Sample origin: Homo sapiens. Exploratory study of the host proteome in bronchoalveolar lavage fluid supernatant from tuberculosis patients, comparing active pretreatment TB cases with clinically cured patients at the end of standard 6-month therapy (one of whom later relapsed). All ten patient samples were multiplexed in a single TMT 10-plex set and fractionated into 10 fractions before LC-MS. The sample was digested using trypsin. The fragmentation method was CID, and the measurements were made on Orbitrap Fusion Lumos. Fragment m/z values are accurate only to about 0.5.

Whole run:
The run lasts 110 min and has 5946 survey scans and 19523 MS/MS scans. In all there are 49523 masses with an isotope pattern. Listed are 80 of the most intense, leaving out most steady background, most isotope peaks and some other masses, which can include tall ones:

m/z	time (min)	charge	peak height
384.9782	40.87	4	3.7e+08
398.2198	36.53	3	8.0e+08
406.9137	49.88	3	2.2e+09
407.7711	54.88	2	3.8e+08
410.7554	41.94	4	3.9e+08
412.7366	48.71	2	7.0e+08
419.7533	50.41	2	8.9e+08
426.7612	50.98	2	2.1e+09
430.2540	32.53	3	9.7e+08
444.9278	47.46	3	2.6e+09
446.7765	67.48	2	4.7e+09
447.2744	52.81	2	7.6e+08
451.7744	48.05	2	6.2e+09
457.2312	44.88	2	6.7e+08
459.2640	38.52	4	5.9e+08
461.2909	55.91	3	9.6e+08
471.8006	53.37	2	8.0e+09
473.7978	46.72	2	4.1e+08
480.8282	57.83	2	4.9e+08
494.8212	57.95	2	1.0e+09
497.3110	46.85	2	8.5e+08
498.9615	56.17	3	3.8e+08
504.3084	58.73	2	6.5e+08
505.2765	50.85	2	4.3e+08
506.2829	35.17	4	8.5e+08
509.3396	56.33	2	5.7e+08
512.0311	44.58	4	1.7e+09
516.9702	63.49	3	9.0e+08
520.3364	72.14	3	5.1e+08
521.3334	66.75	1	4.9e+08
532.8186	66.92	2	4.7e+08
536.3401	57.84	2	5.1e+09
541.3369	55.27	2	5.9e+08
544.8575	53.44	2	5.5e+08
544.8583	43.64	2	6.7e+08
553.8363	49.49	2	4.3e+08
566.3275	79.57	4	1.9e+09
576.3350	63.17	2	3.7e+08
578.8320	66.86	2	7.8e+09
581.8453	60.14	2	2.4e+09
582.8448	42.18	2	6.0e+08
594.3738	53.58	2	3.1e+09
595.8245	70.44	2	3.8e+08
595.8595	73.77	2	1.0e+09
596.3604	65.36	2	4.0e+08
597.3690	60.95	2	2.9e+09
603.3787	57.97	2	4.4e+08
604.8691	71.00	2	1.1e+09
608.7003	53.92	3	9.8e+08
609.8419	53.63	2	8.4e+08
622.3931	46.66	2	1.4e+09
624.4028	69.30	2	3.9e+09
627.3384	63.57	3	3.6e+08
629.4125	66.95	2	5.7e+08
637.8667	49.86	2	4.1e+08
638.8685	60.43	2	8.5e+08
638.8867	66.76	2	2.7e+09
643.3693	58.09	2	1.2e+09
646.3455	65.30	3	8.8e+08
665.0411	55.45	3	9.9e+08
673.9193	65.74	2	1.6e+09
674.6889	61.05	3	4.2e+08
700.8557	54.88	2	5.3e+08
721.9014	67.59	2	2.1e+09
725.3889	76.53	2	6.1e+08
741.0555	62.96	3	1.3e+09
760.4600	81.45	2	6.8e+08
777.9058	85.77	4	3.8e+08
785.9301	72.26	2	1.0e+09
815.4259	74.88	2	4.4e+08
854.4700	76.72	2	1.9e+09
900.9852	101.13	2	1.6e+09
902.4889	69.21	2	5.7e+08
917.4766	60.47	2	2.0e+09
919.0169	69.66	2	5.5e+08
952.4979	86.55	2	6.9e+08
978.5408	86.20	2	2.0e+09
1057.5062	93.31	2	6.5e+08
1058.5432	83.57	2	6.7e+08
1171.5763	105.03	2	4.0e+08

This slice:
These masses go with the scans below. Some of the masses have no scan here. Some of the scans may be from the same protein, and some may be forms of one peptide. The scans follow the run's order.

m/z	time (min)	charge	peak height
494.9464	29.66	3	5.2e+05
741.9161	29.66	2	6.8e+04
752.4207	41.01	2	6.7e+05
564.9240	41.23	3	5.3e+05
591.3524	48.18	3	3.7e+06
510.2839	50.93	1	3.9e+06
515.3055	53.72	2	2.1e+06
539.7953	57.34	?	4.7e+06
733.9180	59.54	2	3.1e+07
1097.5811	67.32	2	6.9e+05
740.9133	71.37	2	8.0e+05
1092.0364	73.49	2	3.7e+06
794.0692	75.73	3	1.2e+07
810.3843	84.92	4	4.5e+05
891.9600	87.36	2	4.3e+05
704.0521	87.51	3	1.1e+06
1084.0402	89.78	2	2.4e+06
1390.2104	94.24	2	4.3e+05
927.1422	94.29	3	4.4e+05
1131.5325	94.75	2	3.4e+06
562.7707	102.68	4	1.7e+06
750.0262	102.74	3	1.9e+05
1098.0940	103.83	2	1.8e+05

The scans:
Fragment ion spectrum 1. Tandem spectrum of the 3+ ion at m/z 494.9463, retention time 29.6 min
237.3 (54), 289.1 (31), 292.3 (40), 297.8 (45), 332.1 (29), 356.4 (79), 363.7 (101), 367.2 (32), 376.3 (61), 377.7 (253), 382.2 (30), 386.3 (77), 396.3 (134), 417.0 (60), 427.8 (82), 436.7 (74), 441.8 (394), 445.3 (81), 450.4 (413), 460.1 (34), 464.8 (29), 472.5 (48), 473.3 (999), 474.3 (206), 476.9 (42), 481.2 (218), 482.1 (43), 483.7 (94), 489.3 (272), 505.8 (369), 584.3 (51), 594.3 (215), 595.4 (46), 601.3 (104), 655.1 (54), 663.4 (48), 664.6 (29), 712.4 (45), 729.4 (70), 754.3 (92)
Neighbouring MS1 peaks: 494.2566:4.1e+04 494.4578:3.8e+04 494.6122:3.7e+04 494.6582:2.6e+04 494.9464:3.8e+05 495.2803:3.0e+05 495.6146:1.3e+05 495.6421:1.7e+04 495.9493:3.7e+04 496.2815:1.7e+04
Fragment matches:
| m/z | ion |
|---|---|
| 376.3 | y1 |
| 473.3 | y2 |
| 601.3 | y3 |
| 729.4 | y4 |
| 445.3 | y5²⁺ |
| 481.2 | b3 |
| 594.3 | b4 |
| 297.8 | b4²⁺ |
| 754.3 | b5 |
| 377.7 | b5²⁺ |
| 441.8 | b6²⁺ |
| 505.8 | b7²⁺ |
| 584.3 | y3-NH3 |
| 712.4 | y4-NH3 |
| 489.3 | precursor-H2O³⁺ |
| 474.3 | y2+i |
| 482.1 | b3+i |
| 595.4 | b4+i |
Sequence: (+229.16)-GGHLC(+57.02)QQPK(+229.16)
Est. probability: 99%
Source protein: Mucin-5B (MUC5B, Q9HC84)

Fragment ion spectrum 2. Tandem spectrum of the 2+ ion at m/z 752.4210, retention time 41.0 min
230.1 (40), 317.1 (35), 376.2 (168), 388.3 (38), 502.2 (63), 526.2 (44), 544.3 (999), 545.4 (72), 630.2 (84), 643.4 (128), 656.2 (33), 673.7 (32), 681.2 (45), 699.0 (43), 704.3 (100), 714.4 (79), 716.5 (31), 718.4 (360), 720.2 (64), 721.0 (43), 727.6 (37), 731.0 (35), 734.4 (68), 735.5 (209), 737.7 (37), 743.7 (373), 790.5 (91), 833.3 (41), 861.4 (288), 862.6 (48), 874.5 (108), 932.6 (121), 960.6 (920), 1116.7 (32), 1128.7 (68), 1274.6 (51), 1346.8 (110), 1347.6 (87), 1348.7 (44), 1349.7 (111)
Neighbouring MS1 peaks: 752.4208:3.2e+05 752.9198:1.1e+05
Fragment matches:
| m/z | ion |
|---|---|
| 376.2 | y1 |
| 544.3 | y3 |
| 643.4 | y4 |
| 714.4 | y5 |
| 874.5 | y6 |
| 1116.7 | y8 |
| 317.1 | b1 |
| 388.3 | b2 |
| 502.2 | b3 |
| 630.2 | b4 |
| 790.5 | b5 |
| 861.4 | b6 |
| 960.6 | b7 |
| 1128.7 | b9 |
| 743.7 | precursor-H2O²⁺ |
| 545.4 | y3+i |
| 862.6 | b6+i |
Sequence: (+229.16)-SANQC(+57.02)AVPAK(+229.16)
Est. probability: 99%
Source protein: Trefoil factor 3 (TFF3, Q07654)

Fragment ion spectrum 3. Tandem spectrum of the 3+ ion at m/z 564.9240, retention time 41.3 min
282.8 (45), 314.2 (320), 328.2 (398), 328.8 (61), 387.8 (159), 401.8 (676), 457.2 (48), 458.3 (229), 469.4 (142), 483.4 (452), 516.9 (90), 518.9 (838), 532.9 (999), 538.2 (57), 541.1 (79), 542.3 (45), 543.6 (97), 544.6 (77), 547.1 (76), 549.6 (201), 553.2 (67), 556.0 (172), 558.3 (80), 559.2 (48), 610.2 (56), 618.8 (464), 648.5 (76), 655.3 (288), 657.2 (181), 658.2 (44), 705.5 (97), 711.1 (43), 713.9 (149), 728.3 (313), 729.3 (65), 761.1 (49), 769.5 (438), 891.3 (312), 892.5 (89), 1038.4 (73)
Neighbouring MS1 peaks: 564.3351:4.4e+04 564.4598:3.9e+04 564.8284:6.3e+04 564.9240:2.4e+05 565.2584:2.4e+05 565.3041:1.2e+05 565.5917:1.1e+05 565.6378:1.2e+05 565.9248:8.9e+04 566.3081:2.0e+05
Fragment matches:
| m/z | ion |
|---|---|
| 558.3 | y4 |
| 657.2 | y5 |
| 728.3 | y6 |
| 891.3 | y7 |
| 1038.4 | y8 |
| 655.3 | b4 |
| 328.2 | b4²⁺ |
| 401.8 | b5²⁺ |
| 483.4 | b6²⁺ |
| 518.9 | b7²⁺ |
| 648.5 | b9²⁺ |
| 705.5 | b10²⁺ |
| 769.5 | b11²⁺ |
| 541.1 | y4-NH3 |
| 658.2 | y5+i |
| 729.3 | y6+i |
| 892.5 | y7+i |
Sequence: (+229.16)-AGC(+57.02)HFYAVC(+57.02)NQH
Est. probability: 99%
Source protein: Mucin-5B (MUC5B, Q9HC84)

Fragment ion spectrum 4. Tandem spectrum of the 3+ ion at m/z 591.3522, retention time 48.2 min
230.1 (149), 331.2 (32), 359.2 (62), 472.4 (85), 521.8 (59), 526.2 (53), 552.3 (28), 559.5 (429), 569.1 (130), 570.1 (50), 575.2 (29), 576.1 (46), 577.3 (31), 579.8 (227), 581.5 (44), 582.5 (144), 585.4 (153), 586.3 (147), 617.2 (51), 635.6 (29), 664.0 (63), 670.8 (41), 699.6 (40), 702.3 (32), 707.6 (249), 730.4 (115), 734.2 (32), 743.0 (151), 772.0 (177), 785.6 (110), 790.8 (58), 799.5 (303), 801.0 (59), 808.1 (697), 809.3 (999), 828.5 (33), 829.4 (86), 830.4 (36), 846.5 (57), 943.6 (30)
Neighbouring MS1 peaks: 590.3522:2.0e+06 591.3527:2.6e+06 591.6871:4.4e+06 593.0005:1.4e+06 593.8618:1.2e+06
Fragment matches:
| m/z | ion |
|---|---|
| 586.3 | y6 |
| 943.6 | y7 |
| 472.4 | y7²⁺ |
| 521.8 | y8²⁺ |
| 635.6 | y11²⁺ |
| 664.0 | y12²⁺ |
| 707.6 | y13²⁺ |
| 359.2 | b1 |
| 617.2 | b5 |
| 730.4 | b6 |
| 829.4 | b7 |
| 670.8 | b10²⁺ |
| 699.6 | b11²⁺ |
| 743.0 | b12²⁺ |
| 799.5 | b13²⁺ |
| 331.2 | a1 |
| 702.3 | a6 |
| 830.4 | b7+i |
Sequence: (+229.16)-ESGGGLVK(+229.16)PGGSLR
Est. probability: 99%
Source protein: Immunoglobulin heavy variable 3-21 (IGHV3-21, A0A0B4J1V1) (or a close relative)

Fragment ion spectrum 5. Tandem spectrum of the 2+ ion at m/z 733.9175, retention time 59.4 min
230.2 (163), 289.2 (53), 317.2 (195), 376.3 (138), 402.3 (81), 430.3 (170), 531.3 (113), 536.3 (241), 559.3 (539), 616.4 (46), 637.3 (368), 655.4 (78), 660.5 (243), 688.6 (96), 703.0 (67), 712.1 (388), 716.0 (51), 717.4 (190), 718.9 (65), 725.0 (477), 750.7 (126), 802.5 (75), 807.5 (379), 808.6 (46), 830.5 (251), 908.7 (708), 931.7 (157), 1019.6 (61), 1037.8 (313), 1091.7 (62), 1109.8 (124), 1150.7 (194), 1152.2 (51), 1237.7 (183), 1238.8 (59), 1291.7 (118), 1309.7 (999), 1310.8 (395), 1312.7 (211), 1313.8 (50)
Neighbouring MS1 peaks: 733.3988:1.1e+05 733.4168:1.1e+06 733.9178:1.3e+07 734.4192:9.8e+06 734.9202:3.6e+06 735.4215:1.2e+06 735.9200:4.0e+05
Fragment matches:
| m/z | ion |
|---|---|
| 376.3 | y1 |
| 536.3 | y2 |
| 637.3 | y3 |
| 807.5 | y5 |
| 908.7 | y6 |
| 1037.8 | y7 |
| 1150.7 | y8 |
| 317.2 | b1 |
| 430.3 | b2 |
| 559.3 | b3 |
| 660.5 | b4 |
| 717.4 | b5 |
| 830.5 | b6 |
| 931.7 | b7 |
| 1091.7 | b8 |
| 1019.6 | y7-H2O |
| 289.2 | a1 |
| 402.3 | a2 |
| 531.3 | a3 |
| 802.5 | a6 |
| 725.0 | precursor-H2O²⁺ |
| 808.6 | y5+i |
Sequence: (+229.16)-SLETGLTC(+57.02)K(+229.16)
Est. probability: 99%
Source protein: Mucin-5B (MUC5B, Q9HC84)

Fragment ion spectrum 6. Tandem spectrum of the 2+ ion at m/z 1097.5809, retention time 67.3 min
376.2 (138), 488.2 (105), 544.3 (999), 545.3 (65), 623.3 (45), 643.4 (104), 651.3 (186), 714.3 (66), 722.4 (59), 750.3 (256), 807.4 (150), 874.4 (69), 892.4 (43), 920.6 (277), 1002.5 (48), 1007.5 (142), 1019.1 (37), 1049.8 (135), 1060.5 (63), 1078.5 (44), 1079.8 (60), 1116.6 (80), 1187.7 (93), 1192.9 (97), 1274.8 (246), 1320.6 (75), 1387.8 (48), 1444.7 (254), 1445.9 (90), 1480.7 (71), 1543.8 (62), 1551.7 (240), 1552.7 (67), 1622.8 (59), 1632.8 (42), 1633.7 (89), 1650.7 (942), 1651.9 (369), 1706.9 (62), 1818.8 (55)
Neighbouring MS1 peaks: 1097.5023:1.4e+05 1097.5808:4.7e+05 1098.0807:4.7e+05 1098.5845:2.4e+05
Compared with scan 2, this peptide measures about 690.32 Da heavier. The peaks in common include scan 2's y1, y3, y4, y6 and y8. Moved by the same mass: that scan's b1 to 1007.5 (b7 here), b2 to 1078.5 (b8 here), b4 to 1320.6 (b10 here), b5 to 1480.7 (b11 here), b6 to 1551.7 (b12 here).
Fragment matches:
| m/z | ion |
|---|---|
| 376.2 | y1 |
| 544.3 | y3 |
| 643.4 | y4 |
| 874.4 | y6 |
| 1002.5 | y7 |
| 1116.6 | y8 |
| 1187.7 | y9 |
| 1274.8 | y10 |
| 1387.8 | y11 |
| 1444.7 | y12 |
| 1543.8 | y13 |
| 1706.9 | y14 |
| 488.2 | b2 |
| 651.3 | b3 |
| 750.3 | b4 |
| 807.4 | b5 |
| 920.6 | b6 |
| 1007.5 | b7 |
| 1078.5 | b8 |
| 1320.6 | b10 |
| 1480.7 | b11 |
| 1551.7 | b12 |
| 1650.7 | b13 |
| 1060.5 | b8-H2O |
| 1632.8 | b13-H2O |
| 1633.7 | b13-NH3 |
| 623.3 | a3 |
| 722.4 | a4 |
| 892.4 | a6 |
| 1622.8 | a13 |
| 545.3 | y3+i |
| 1445.9 | y12+i |
| 1552.7 | b12+i |
| 1651.9 | b13+i |
Sequence: (+229.16)-EEYVGLSANQC(+57.02)AVPAK(+229.16)
Est. probability: 99%
Source protein: Trefoil factor 3 (TFF3, Q07654)

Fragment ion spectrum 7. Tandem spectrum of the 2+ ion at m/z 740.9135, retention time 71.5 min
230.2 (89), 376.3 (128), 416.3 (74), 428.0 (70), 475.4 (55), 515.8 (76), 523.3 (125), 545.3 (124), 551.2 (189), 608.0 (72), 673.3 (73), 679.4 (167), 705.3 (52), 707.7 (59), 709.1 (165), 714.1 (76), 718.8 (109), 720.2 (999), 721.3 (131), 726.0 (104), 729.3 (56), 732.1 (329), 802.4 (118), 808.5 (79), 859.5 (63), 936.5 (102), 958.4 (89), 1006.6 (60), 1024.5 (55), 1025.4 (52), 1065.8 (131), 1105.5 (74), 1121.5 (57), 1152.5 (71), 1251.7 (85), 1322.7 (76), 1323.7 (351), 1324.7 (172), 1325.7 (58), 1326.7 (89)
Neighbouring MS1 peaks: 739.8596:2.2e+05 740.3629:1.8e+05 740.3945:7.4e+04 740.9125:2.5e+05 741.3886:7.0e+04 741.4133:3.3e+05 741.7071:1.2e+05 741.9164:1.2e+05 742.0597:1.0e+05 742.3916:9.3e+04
Fragment matches:
| m/z | ion |
|---|---|
| 376.3 | y1 |
| 523.3 | y2 |
| 679.4 | y4 |
| 808.5 | y5 |
| 936.5 | y6 |
| 416.3 | b1 |
| 545.3 | b2 |
| 673.3 | b3 |
| 802.4 | b4 |
| 859.5 | b5 |
| 958.4 | b6 |
| 1105.5 | b7 |
| 732.1 | precursor-H2O²⁺ |
Sequence: (+229.16)-WEQEGVFK(+229.16)
Est. probability: 99%
Source protein: Mucin-5B (MUC5B, Q9HC84)

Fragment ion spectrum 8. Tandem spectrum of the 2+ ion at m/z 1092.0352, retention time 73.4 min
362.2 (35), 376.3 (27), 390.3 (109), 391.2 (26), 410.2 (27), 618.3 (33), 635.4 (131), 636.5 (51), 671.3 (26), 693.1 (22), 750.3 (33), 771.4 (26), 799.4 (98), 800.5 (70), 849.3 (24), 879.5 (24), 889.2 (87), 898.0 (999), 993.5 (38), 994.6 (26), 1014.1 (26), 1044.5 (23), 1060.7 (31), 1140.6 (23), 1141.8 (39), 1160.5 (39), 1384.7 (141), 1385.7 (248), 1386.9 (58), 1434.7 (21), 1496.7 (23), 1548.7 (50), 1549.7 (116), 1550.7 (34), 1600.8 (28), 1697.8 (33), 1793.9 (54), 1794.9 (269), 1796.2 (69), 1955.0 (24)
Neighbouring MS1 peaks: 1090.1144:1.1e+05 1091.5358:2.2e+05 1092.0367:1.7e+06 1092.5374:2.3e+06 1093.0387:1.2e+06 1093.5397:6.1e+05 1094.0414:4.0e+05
Fragment matches:
| m/z | ion |
|---|---|
| 376.3 | y1 |
| 635.4 | y3 |
| 750.3 | y4 |
| 993.5 | y6 |
| 1140.6 | y7 |
| 1384.7 | y9 |
| 693.1 | y9²⁺ |
| 1793.9 | y13 |
| 390.3 | b1 |
| 671.3 | b4 |
| 799.4 | b5 |
| 1548.7 | b11 |
| 618.3 | y3-NH3 |
| 362.2 | a1 |
| 771.4 | a5 |
| 391.2 | b1+i |
| 636.5 | y3+i |
| 994.6 | y6+i |
Sequence: (+229.16)-C(+57.02)PPSQPFFNEDQMK(+229.16)
Est. probability: 99%
Source protein: Mucin-5B (MUC5B, Q9HC84)

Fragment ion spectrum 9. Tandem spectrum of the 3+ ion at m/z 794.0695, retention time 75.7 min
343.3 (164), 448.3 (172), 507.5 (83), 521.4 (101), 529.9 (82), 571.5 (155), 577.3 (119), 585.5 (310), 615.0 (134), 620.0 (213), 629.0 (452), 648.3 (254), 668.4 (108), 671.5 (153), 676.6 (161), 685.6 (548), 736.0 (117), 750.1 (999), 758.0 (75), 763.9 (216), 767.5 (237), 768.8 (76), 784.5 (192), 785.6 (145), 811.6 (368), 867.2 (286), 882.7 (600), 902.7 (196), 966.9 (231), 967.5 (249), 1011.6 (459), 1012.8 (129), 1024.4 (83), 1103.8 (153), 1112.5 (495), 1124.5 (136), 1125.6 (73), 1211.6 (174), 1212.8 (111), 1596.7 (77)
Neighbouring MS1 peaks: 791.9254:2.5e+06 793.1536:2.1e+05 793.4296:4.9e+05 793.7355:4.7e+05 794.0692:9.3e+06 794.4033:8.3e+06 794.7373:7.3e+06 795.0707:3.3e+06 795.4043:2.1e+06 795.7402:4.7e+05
Fragment matches:
| m/z | ion |
|---|---|
| 448.3 | y3 |
| 577.3 | y4 |
| 648.3 | y5 |
| 811.6 | y6 |
| 882.7 | y7 |
| 1011.6 | y8 |
| 1124.5 | y9 |
| 1211.6 | y10 |
| 1596.7 | y13 |
| 343.3 | b4²⁺ |
| 784.5 | b5 |
| 521.4 | b7²⁺ |
| 585.5 | b8²⁺ |
| 629.0 | b9²⁺ |
| 750.1 | b11²⁺ |
| 867.2 | b13²⁺ |
| 902.7 | b14²⁺ |
| 966.9 | b15²⁺ |
| 1103.8 | b17²⁺ |
| 668.4 | b4-NH3 |
| 767.5 | b5-NH3 |
| 620.0 | b9-H2O²⁺ |
| 676.6 | b10-H2O²⁺ |
| 685.6 | b10²⁺ or b4 |
| 1125.6 | y9+i |
Sequence: (+229.16)-GRLEVPC(+57.02)QSLEAYAELC(+57.02)R
Est. probability: 99%
Source protein: Mucin-5B (MUC5B, Q9HC84)

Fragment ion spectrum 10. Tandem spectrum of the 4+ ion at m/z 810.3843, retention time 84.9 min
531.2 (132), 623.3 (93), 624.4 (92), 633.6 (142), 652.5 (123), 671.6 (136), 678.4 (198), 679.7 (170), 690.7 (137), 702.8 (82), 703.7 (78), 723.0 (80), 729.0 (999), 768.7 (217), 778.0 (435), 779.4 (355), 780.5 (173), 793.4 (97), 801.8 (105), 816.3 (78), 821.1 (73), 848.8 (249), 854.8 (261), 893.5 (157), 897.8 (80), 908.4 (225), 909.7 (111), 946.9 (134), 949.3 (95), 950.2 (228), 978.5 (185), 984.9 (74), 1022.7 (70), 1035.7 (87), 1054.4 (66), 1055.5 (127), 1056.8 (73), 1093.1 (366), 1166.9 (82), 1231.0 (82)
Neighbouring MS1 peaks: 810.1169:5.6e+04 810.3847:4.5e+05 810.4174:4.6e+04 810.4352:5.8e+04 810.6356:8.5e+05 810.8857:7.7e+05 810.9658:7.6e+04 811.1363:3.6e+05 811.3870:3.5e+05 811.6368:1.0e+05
Fragment matches:
| m/z | ion |
|---|---|
| 531.2 | y4 |
| 678.4 | y5 |
| 779.4 | y6 |
| 908.4 | y7 |
| 1055.5 | y8 |
| 1093.1 | y20²⁺ |
| 1054.4 | b6 |
| 702.8 | b9²⁺ |
| 633.6 | b14³⁺ |
| 652.5 | b15³⁺ |
| 778.0 | b19³⁺ |
| 1231.0 | b20²⁺ |
| 671.6 | b16³⁺ or y12²⁺ |
| 729.0 | b18³⁺ or y20³⁺ |
| 780.5 | y6+i |
Sequence: (+229.16)-WSSWYN(+0.98)GHRPEPGLGGGDFETFENLR
Est. probability: 90%
Source protein: Mucin-5B (MUC5B, Q9HC84)

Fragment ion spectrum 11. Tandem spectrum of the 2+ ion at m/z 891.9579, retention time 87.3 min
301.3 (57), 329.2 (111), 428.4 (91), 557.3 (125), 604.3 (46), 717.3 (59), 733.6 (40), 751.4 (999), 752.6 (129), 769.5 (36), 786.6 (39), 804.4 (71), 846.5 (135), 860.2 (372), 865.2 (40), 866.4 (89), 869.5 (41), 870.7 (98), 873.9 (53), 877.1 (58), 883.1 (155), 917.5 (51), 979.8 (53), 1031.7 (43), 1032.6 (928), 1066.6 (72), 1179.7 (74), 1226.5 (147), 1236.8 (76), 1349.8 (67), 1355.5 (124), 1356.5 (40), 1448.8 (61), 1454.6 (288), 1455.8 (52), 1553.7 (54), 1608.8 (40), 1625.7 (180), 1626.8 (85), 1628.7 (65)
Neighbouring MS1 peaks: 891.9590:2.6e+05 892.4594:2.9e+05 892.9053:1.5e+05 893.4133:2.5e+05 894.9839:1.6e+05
Fragment matches:
| m/z | ion |
|---|---|
| 604.3 | y5 |
| 751.4 | y6 |
| 866.4 | y7 |
| 1066.6 | y9 |
| 1226.5 | y10 |
| 1355.5 | y11 |
| 1454.6 | y12 |
| 329.2 | b1 |
| 428.4 | b2 |
| 557.3 | b3 |
| 717.3 | b4 |
| 804.4 | b5 |
| 917.5 | b6 |
| 1032.6 | b7 |
| 1179.7 | b8 |
| 1349.8 | b10 |
| 1448.8 | b11 |
| 1608.8 | b12 |
| 301.3 | a1 |
| 883.1 | precursor-H2O²⁺ |
| 1356.5 | y11+i |
| 1455.8 | y12+i |
Sequence: (+229.16)-VVEC(+57.02)SLDFGLVC(+57.02)R
Est. probability: 99%
Source protein: Mucin-5B (MUC5B, Q9HC84)

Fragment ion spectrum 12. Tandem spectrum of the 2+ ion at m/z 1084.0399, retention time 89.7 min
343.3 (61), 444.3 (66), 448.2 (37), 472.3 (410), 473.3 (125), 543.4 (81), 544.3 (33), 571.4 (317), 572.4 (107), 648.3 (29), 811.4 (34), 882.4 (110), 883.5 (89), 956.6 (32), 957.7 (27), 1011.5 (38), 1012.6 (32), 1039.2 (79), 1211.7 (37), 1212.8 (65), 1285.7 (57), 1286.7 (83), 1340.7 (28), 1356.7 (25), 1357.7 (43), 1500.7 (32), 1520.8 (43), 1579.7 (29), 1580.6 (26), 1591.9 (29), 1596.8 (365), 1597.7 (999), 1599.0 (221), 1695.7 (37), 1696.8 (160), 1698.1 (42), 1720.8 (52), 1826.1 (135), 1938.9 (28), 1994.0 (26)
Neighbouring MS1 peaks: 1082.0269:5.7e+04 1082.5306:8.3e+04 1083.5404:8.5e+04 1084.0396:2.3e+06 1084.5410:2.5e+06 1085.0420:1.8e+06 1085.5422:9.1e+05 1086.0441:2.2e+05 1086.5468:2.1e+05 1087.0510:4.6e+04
Compared with scan 9, the neutral mass is about 213.12 Da lighter. The peaks in common include scan 9's y3, y5, y6, y7, y8, y10 and y13. Moved by the same mass: that scan's b5 to 571.4 (b3 here).
Fragment matches:
| m/z | ion |
|---|---|
| 448.2 | y3 |
| 648.3 | y5 |
| 811.4 | y6 |
| 882.4 | y7 |
| 1011.5 | y8 |
| 1211.7 | y10 |
| 1596.8 | y13 |
| 1695.7 | y14 |
| 343.3 | b1 |
| 472.3 | b2 |
| 571.4 | b3 |
| 956.6 | b6 |
| 1285.7 | b9 |
| 1356.7 | b10 |
| 1579.7 | y13-NH3 |
| 444.3 | a2 |
| 543.4 | a3 |
| 473.3 | b2+i |
| 572.4 | b3+i |
| 1580.6 | y13-NH3+i |
Sequence: (+229.16)-LEVPC(+57.02)QSLEAYAELC(+57.02)R
Est. probability: 99%
Source protein: Mucin-5B (MUC5B, Q9HC84)

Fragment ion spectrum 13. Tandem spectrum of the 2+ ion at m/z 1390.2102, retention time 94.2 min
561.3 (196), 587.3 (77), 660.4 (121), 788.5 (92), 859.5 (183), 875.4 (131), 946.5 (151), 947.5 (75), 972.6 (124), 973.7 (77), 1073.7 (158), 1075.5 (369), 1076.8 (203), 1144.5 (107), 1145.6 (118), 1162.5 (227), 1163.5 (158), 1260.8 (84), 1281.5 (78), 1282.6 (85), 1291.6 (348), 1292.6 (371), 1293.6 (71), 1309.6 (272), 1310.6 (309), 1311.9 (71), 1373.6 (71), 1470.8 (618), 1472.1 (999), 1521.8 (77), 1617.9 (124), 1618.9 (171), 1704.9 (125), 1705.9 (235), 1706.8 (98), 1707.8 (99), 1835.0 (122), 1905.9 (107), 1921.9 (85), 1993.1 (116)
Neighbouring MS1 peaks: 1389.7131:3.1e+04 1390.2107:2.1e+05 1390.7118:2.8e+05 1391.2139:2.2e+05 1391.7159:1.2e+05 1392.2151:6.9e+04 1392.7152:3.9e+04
Fragment matches:
| m/z | ion |
|---|---|
| 561.3 | y3 |
| 660.4 | y4 |
| 788.5 | y5 |
| 859.5 | y6 |
| 972.6 | y7 |
| 1073.7 | y8 |
| 1470.8 | y11 |
| 1617.9 | y12 |
| 1704.9 | y13 |
| 587.3 | b3 |
| 875.4 | b5 |
| 946.5 | b6 |
| 1075.5 | b7 |
| 1162.5 | b8 |
| 1309.6 | b9 |
| 1706.8 | b12 |
| 1144.5 | b8-H2O |
| 1145.6 | b8-NH3 |
| 1291.6 | b9-H2O |
| 1292.6 | b9-NH3 |
| 1281.5 | a9 |
| 947.5 | b6+i |
| 973.7 | y7+i |
| 1163.5 | b8+i |
| 1293.6 | b9-NH3+i |
| 1707.8 | b12+i |
Sequence: (+229.16)-DIEC(+57.02)QAESFPNWTLAQVGQK(+229.16)
Est. probability: 99%
Source protein: Mucin-5B (MUC5B, Q9HC84)

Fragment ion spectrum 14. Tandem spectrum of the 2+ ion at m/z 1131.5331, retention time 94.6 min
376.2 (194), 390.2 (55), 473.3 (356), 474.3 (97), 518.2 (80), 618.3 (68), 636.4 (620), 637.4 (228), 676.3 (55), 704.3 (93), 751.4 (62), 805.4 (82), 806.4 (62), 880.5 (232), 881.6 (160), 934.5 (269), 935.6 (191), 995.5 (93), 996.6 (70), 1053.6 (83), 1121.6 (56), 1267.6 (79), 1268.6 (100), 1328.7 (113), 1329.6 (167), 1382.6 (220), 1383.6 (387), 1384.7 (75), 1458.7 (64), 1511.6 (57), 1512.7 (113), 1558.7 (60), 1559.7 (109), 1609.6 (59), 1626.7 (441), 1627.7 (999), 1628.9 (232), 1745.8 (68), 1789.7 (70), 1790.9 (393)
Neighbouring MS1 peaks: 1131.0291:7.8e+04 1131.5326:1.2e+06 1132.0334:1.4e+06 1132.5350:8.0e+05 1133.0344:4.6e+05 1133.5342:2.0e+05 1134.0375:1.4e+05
Fragment matches:
| m/z | ion |
|---|---|
| 376.2 | y1 |
| 473.3 | y2 |
| 636.4 | y3 |
| 751.4 | y4 |
| 880.5 | y5 |
| 995.5 | y6 |
| 1328.7 | y8 |
| 1558.7 | y10 |
| 390.2 | b1 |
| 518.2 | b2 |
| 704.3 | b3 |
| 805.4 | b4 |
| 934.5 | b5 |
| 1267.6 | b7 |
| 1382.6 | b8 |
| 1511.6 | b9 |
| 1626.7 | b10 |
| 1789.7 | b11 |
| 618.3 | y3-H2O |
| 1609.6 | b10-NH3 |
| 676.3 | a3 |
| 474.3 | y2+i |
| 637.4 | y3+i |
| 881.6 | y5+i |
| 935.6 | b5+i |
| 996.6 | y6+i |
Sequence: (+229.16)-C(+57.02)QWTEWFDEDYPK(+229.16)
Est. probability: 99%
Source protein: Mucin-5B (MUC5B, Q9HC84)

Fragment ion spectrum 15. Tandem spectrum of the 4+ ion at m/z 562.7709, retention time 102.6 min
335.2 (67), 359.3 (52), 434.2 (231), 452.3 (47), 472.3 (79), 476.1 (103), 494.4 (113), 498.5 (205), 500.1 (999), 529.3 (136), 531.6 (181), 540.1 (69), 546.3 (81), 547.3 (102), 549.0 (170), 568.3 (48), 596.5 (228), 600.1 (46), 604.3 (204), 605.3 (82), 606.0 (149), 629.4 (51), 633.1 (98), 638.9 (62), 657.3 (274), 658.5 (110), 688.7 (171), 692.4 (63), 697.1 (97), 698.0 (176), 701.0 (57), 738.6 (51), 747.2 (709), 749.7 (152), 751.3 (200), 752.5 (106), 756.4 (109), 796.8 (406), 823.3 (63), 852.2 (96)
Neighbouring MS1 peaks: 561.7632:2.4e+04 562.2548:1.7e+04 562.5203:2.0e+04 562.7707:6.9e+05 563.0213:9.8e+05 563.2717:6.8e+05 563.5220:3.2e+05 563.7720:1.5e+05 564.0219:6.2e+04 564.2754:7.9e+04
Fragment matches:
| m/z | ion |
|---|---|
| 335.2 | y2 |
| 434.2 | y3 |
| 547.3 | y4 |
| 604.3 | y5 |
| 751.3 | y6 |
| 697.1 | y11²⁺ |
| 747.2 | y12²⁺ |
| 796.8 | y13²⁺ |
| 359.3 | b1 |
| 472.3 | b2 |
| 529.3 | b3 |
| 657.3 | b4 |
| 756.4 | b5 |
| 749.7 | b11²⁺ |
| 629.4 | a4 |
| 500.1 | y8-H2O²⁺ or b11³⁺ |
| 605.3 | y5+i |
| 658.5 | b4+i |
Sequence: (+229.16)-ELGQVVEC(+57.02)SLDFGLVC(+57.02)R with a calcium ion in place of two protons (+37.947 Da) (unlocalised)
Est. probability: 90%
Source protein: Mucin-5B (MUC5B, Q9HC84)

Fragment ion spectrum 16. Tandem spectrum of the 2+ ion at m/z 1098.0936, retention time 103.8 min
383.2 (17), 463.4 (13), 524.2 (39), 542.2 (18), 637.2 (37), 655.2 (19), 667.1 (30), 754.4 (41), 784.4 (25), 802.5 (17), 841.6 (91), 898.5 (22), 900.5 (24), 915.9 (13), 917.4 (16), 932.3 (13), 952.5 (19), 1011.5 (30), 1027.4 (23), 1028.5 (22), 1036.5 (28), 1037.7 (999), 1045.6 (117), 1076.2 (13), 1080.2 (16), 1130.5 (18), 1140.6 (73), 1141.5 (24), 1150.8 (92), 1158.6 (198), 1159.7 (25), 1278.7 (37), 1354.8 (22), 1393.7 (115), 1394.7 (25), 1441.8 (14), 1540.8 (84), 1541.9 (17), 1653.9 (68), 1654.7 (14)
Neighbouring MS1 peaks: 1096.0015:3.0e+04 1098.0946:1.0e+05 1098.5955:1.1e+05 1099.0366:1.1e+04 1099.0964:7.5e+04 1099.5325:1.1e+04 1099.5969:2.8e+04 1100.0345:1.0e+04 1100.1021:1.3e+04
Fragment matches:
| m/z | ion |
|---|---|
| 463.4 | y2 |
| 754.4 | y5 |
| 841.6 | y6 |
| 1037.7 | y8 |
| 1150.8 | y9 |
| 1278.7 | y10 |
| 1393.7 | y11 |
| 1540.8 | y12 |
| 1653.9 | y13 |
| 1045.6 | b9 |
| 1158.6 | b10 |
| 1354.8 | b12 |
| 1441.8 | b13 |
| 524.2 | b5-H2O |
| 637.2 | b6-H2O |
| 784.4 | b7-H2O |
| 900.5 | b8-NH3 |
| 1027.4 | b9-H2O |
| 1140.6 | b10-H2O |
| 1159.7 | b10+i |
| 1394.7 | y11+i |
| 1541.9 | y12+i |
| 1654.7 | y13+i |
Sequence: EEGLILFDQIPVSSGFSK(+229.16)
Est. probability: 99%
Source protein: Mucin-5B (MUC5B, Q9HC84)

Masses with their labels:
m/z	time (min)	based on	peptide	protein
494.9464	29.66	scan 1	(+229.16)-GGHLC(+57.02)QQPK(+229.16)	MUC5B
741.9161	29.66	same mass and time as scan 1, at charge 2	(+229.16)-GGHLC(+57.02)QQPK(+229.16)	MUC5B
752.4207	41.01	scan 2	(+229.16)-SANQC(+57.02)AVPAK(+229.16)	TFF3
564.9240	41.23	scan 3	(+229.16)-AGC(+57.02)HFYAVC(+57.02)NQH	MUC5B
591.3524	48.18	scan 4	(+229.16)-ESGGGLVK(+229.16)PGGSLR	IGHV3-21 (or a close relative)
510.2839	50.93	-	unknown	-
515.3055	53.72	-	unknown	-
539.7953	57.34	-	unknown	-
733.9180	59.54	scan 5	(+229.16)-SLETGLTC(+57.02)K(+229.16)	MUC5B
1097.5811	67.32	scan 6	(+229.16)-EEYVGLSANQC(+57.02)AVPAK(+229.16)	TFF3
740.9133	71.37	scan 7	(+229.16)-WEQEGVFK(+229.16)	MUC5B
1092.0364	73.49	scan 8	(+229.16)-C(+57.02)PPSQPFFNEDQMK(+229.16)	MUC5B
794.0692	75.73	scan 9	(+229.16)-GRLEVPC(+57.02)QSLEAYAELC(+57.02)R	MUC5B
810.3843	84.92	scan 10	(+229.16)-WSSWYN(+0.98)GHRPEPGLGGGDFETFENLR	MUC5B
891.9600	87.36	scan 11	(+229.16)-VVEC(+57.02)SLDFGLVC(+57.02)R	MUC5B
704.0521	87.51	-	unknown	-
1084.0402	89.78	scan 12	(+229.16)-LEVPC(+57.02)QSLEAYAELC(+57.02)R	MUC5B
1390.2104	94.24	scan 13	(+229.16)-DIEC(+57.02)QAESFPNWTLAQVGQK(+229.16)	MUC5B
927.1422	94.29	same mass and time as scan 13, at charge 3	(+229.16)-DIEC(+57.02)QAESFPNWTLAQVGQK(+229.16)	MUC5B
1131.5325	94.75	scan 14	(+229.16)-C(+57.02)QWTEWFDEDYPK(+229.16)	MUC5B
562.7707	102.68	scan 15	(+229.16)-ELGQVVEC(+57.02)SLDFGLVC(+57.02)R with a calcium ion in place of two protons (+37.947 Da) (unlocalised)	MUC5B
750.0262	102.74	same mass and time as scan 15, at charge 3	(+229.16)-ELGQVVEC(+57.02)SLDFGLVC(+57.02)R with a calcium ion in place of two protons (+37.947 Da); the site is not settled	MUC5B
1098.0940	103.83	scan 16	EEGLILFDQIPVSSGFSK(+229.16)	MUC5B

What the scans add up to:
- Scans 1, 3, 5, 7, 8, 9, 10, 11, 12, 13, 14, 15 and 16: 13 peptides of Mucin-5B (MUC5B, Q9HC84). These scans cover residues 1200-1213, 1340-1365, 1507-1519, 1537-1565, 1579-1586, 1850-1858, 2372-2388, 4965-4976, 5156-5173 and 5322-5339 of its 5762 residues.
- Scans 2 and 6: 2 peptides of Trefoil factor 3 (TFF3, Q07654). These scans cover residues 22-37 of its 80 residues.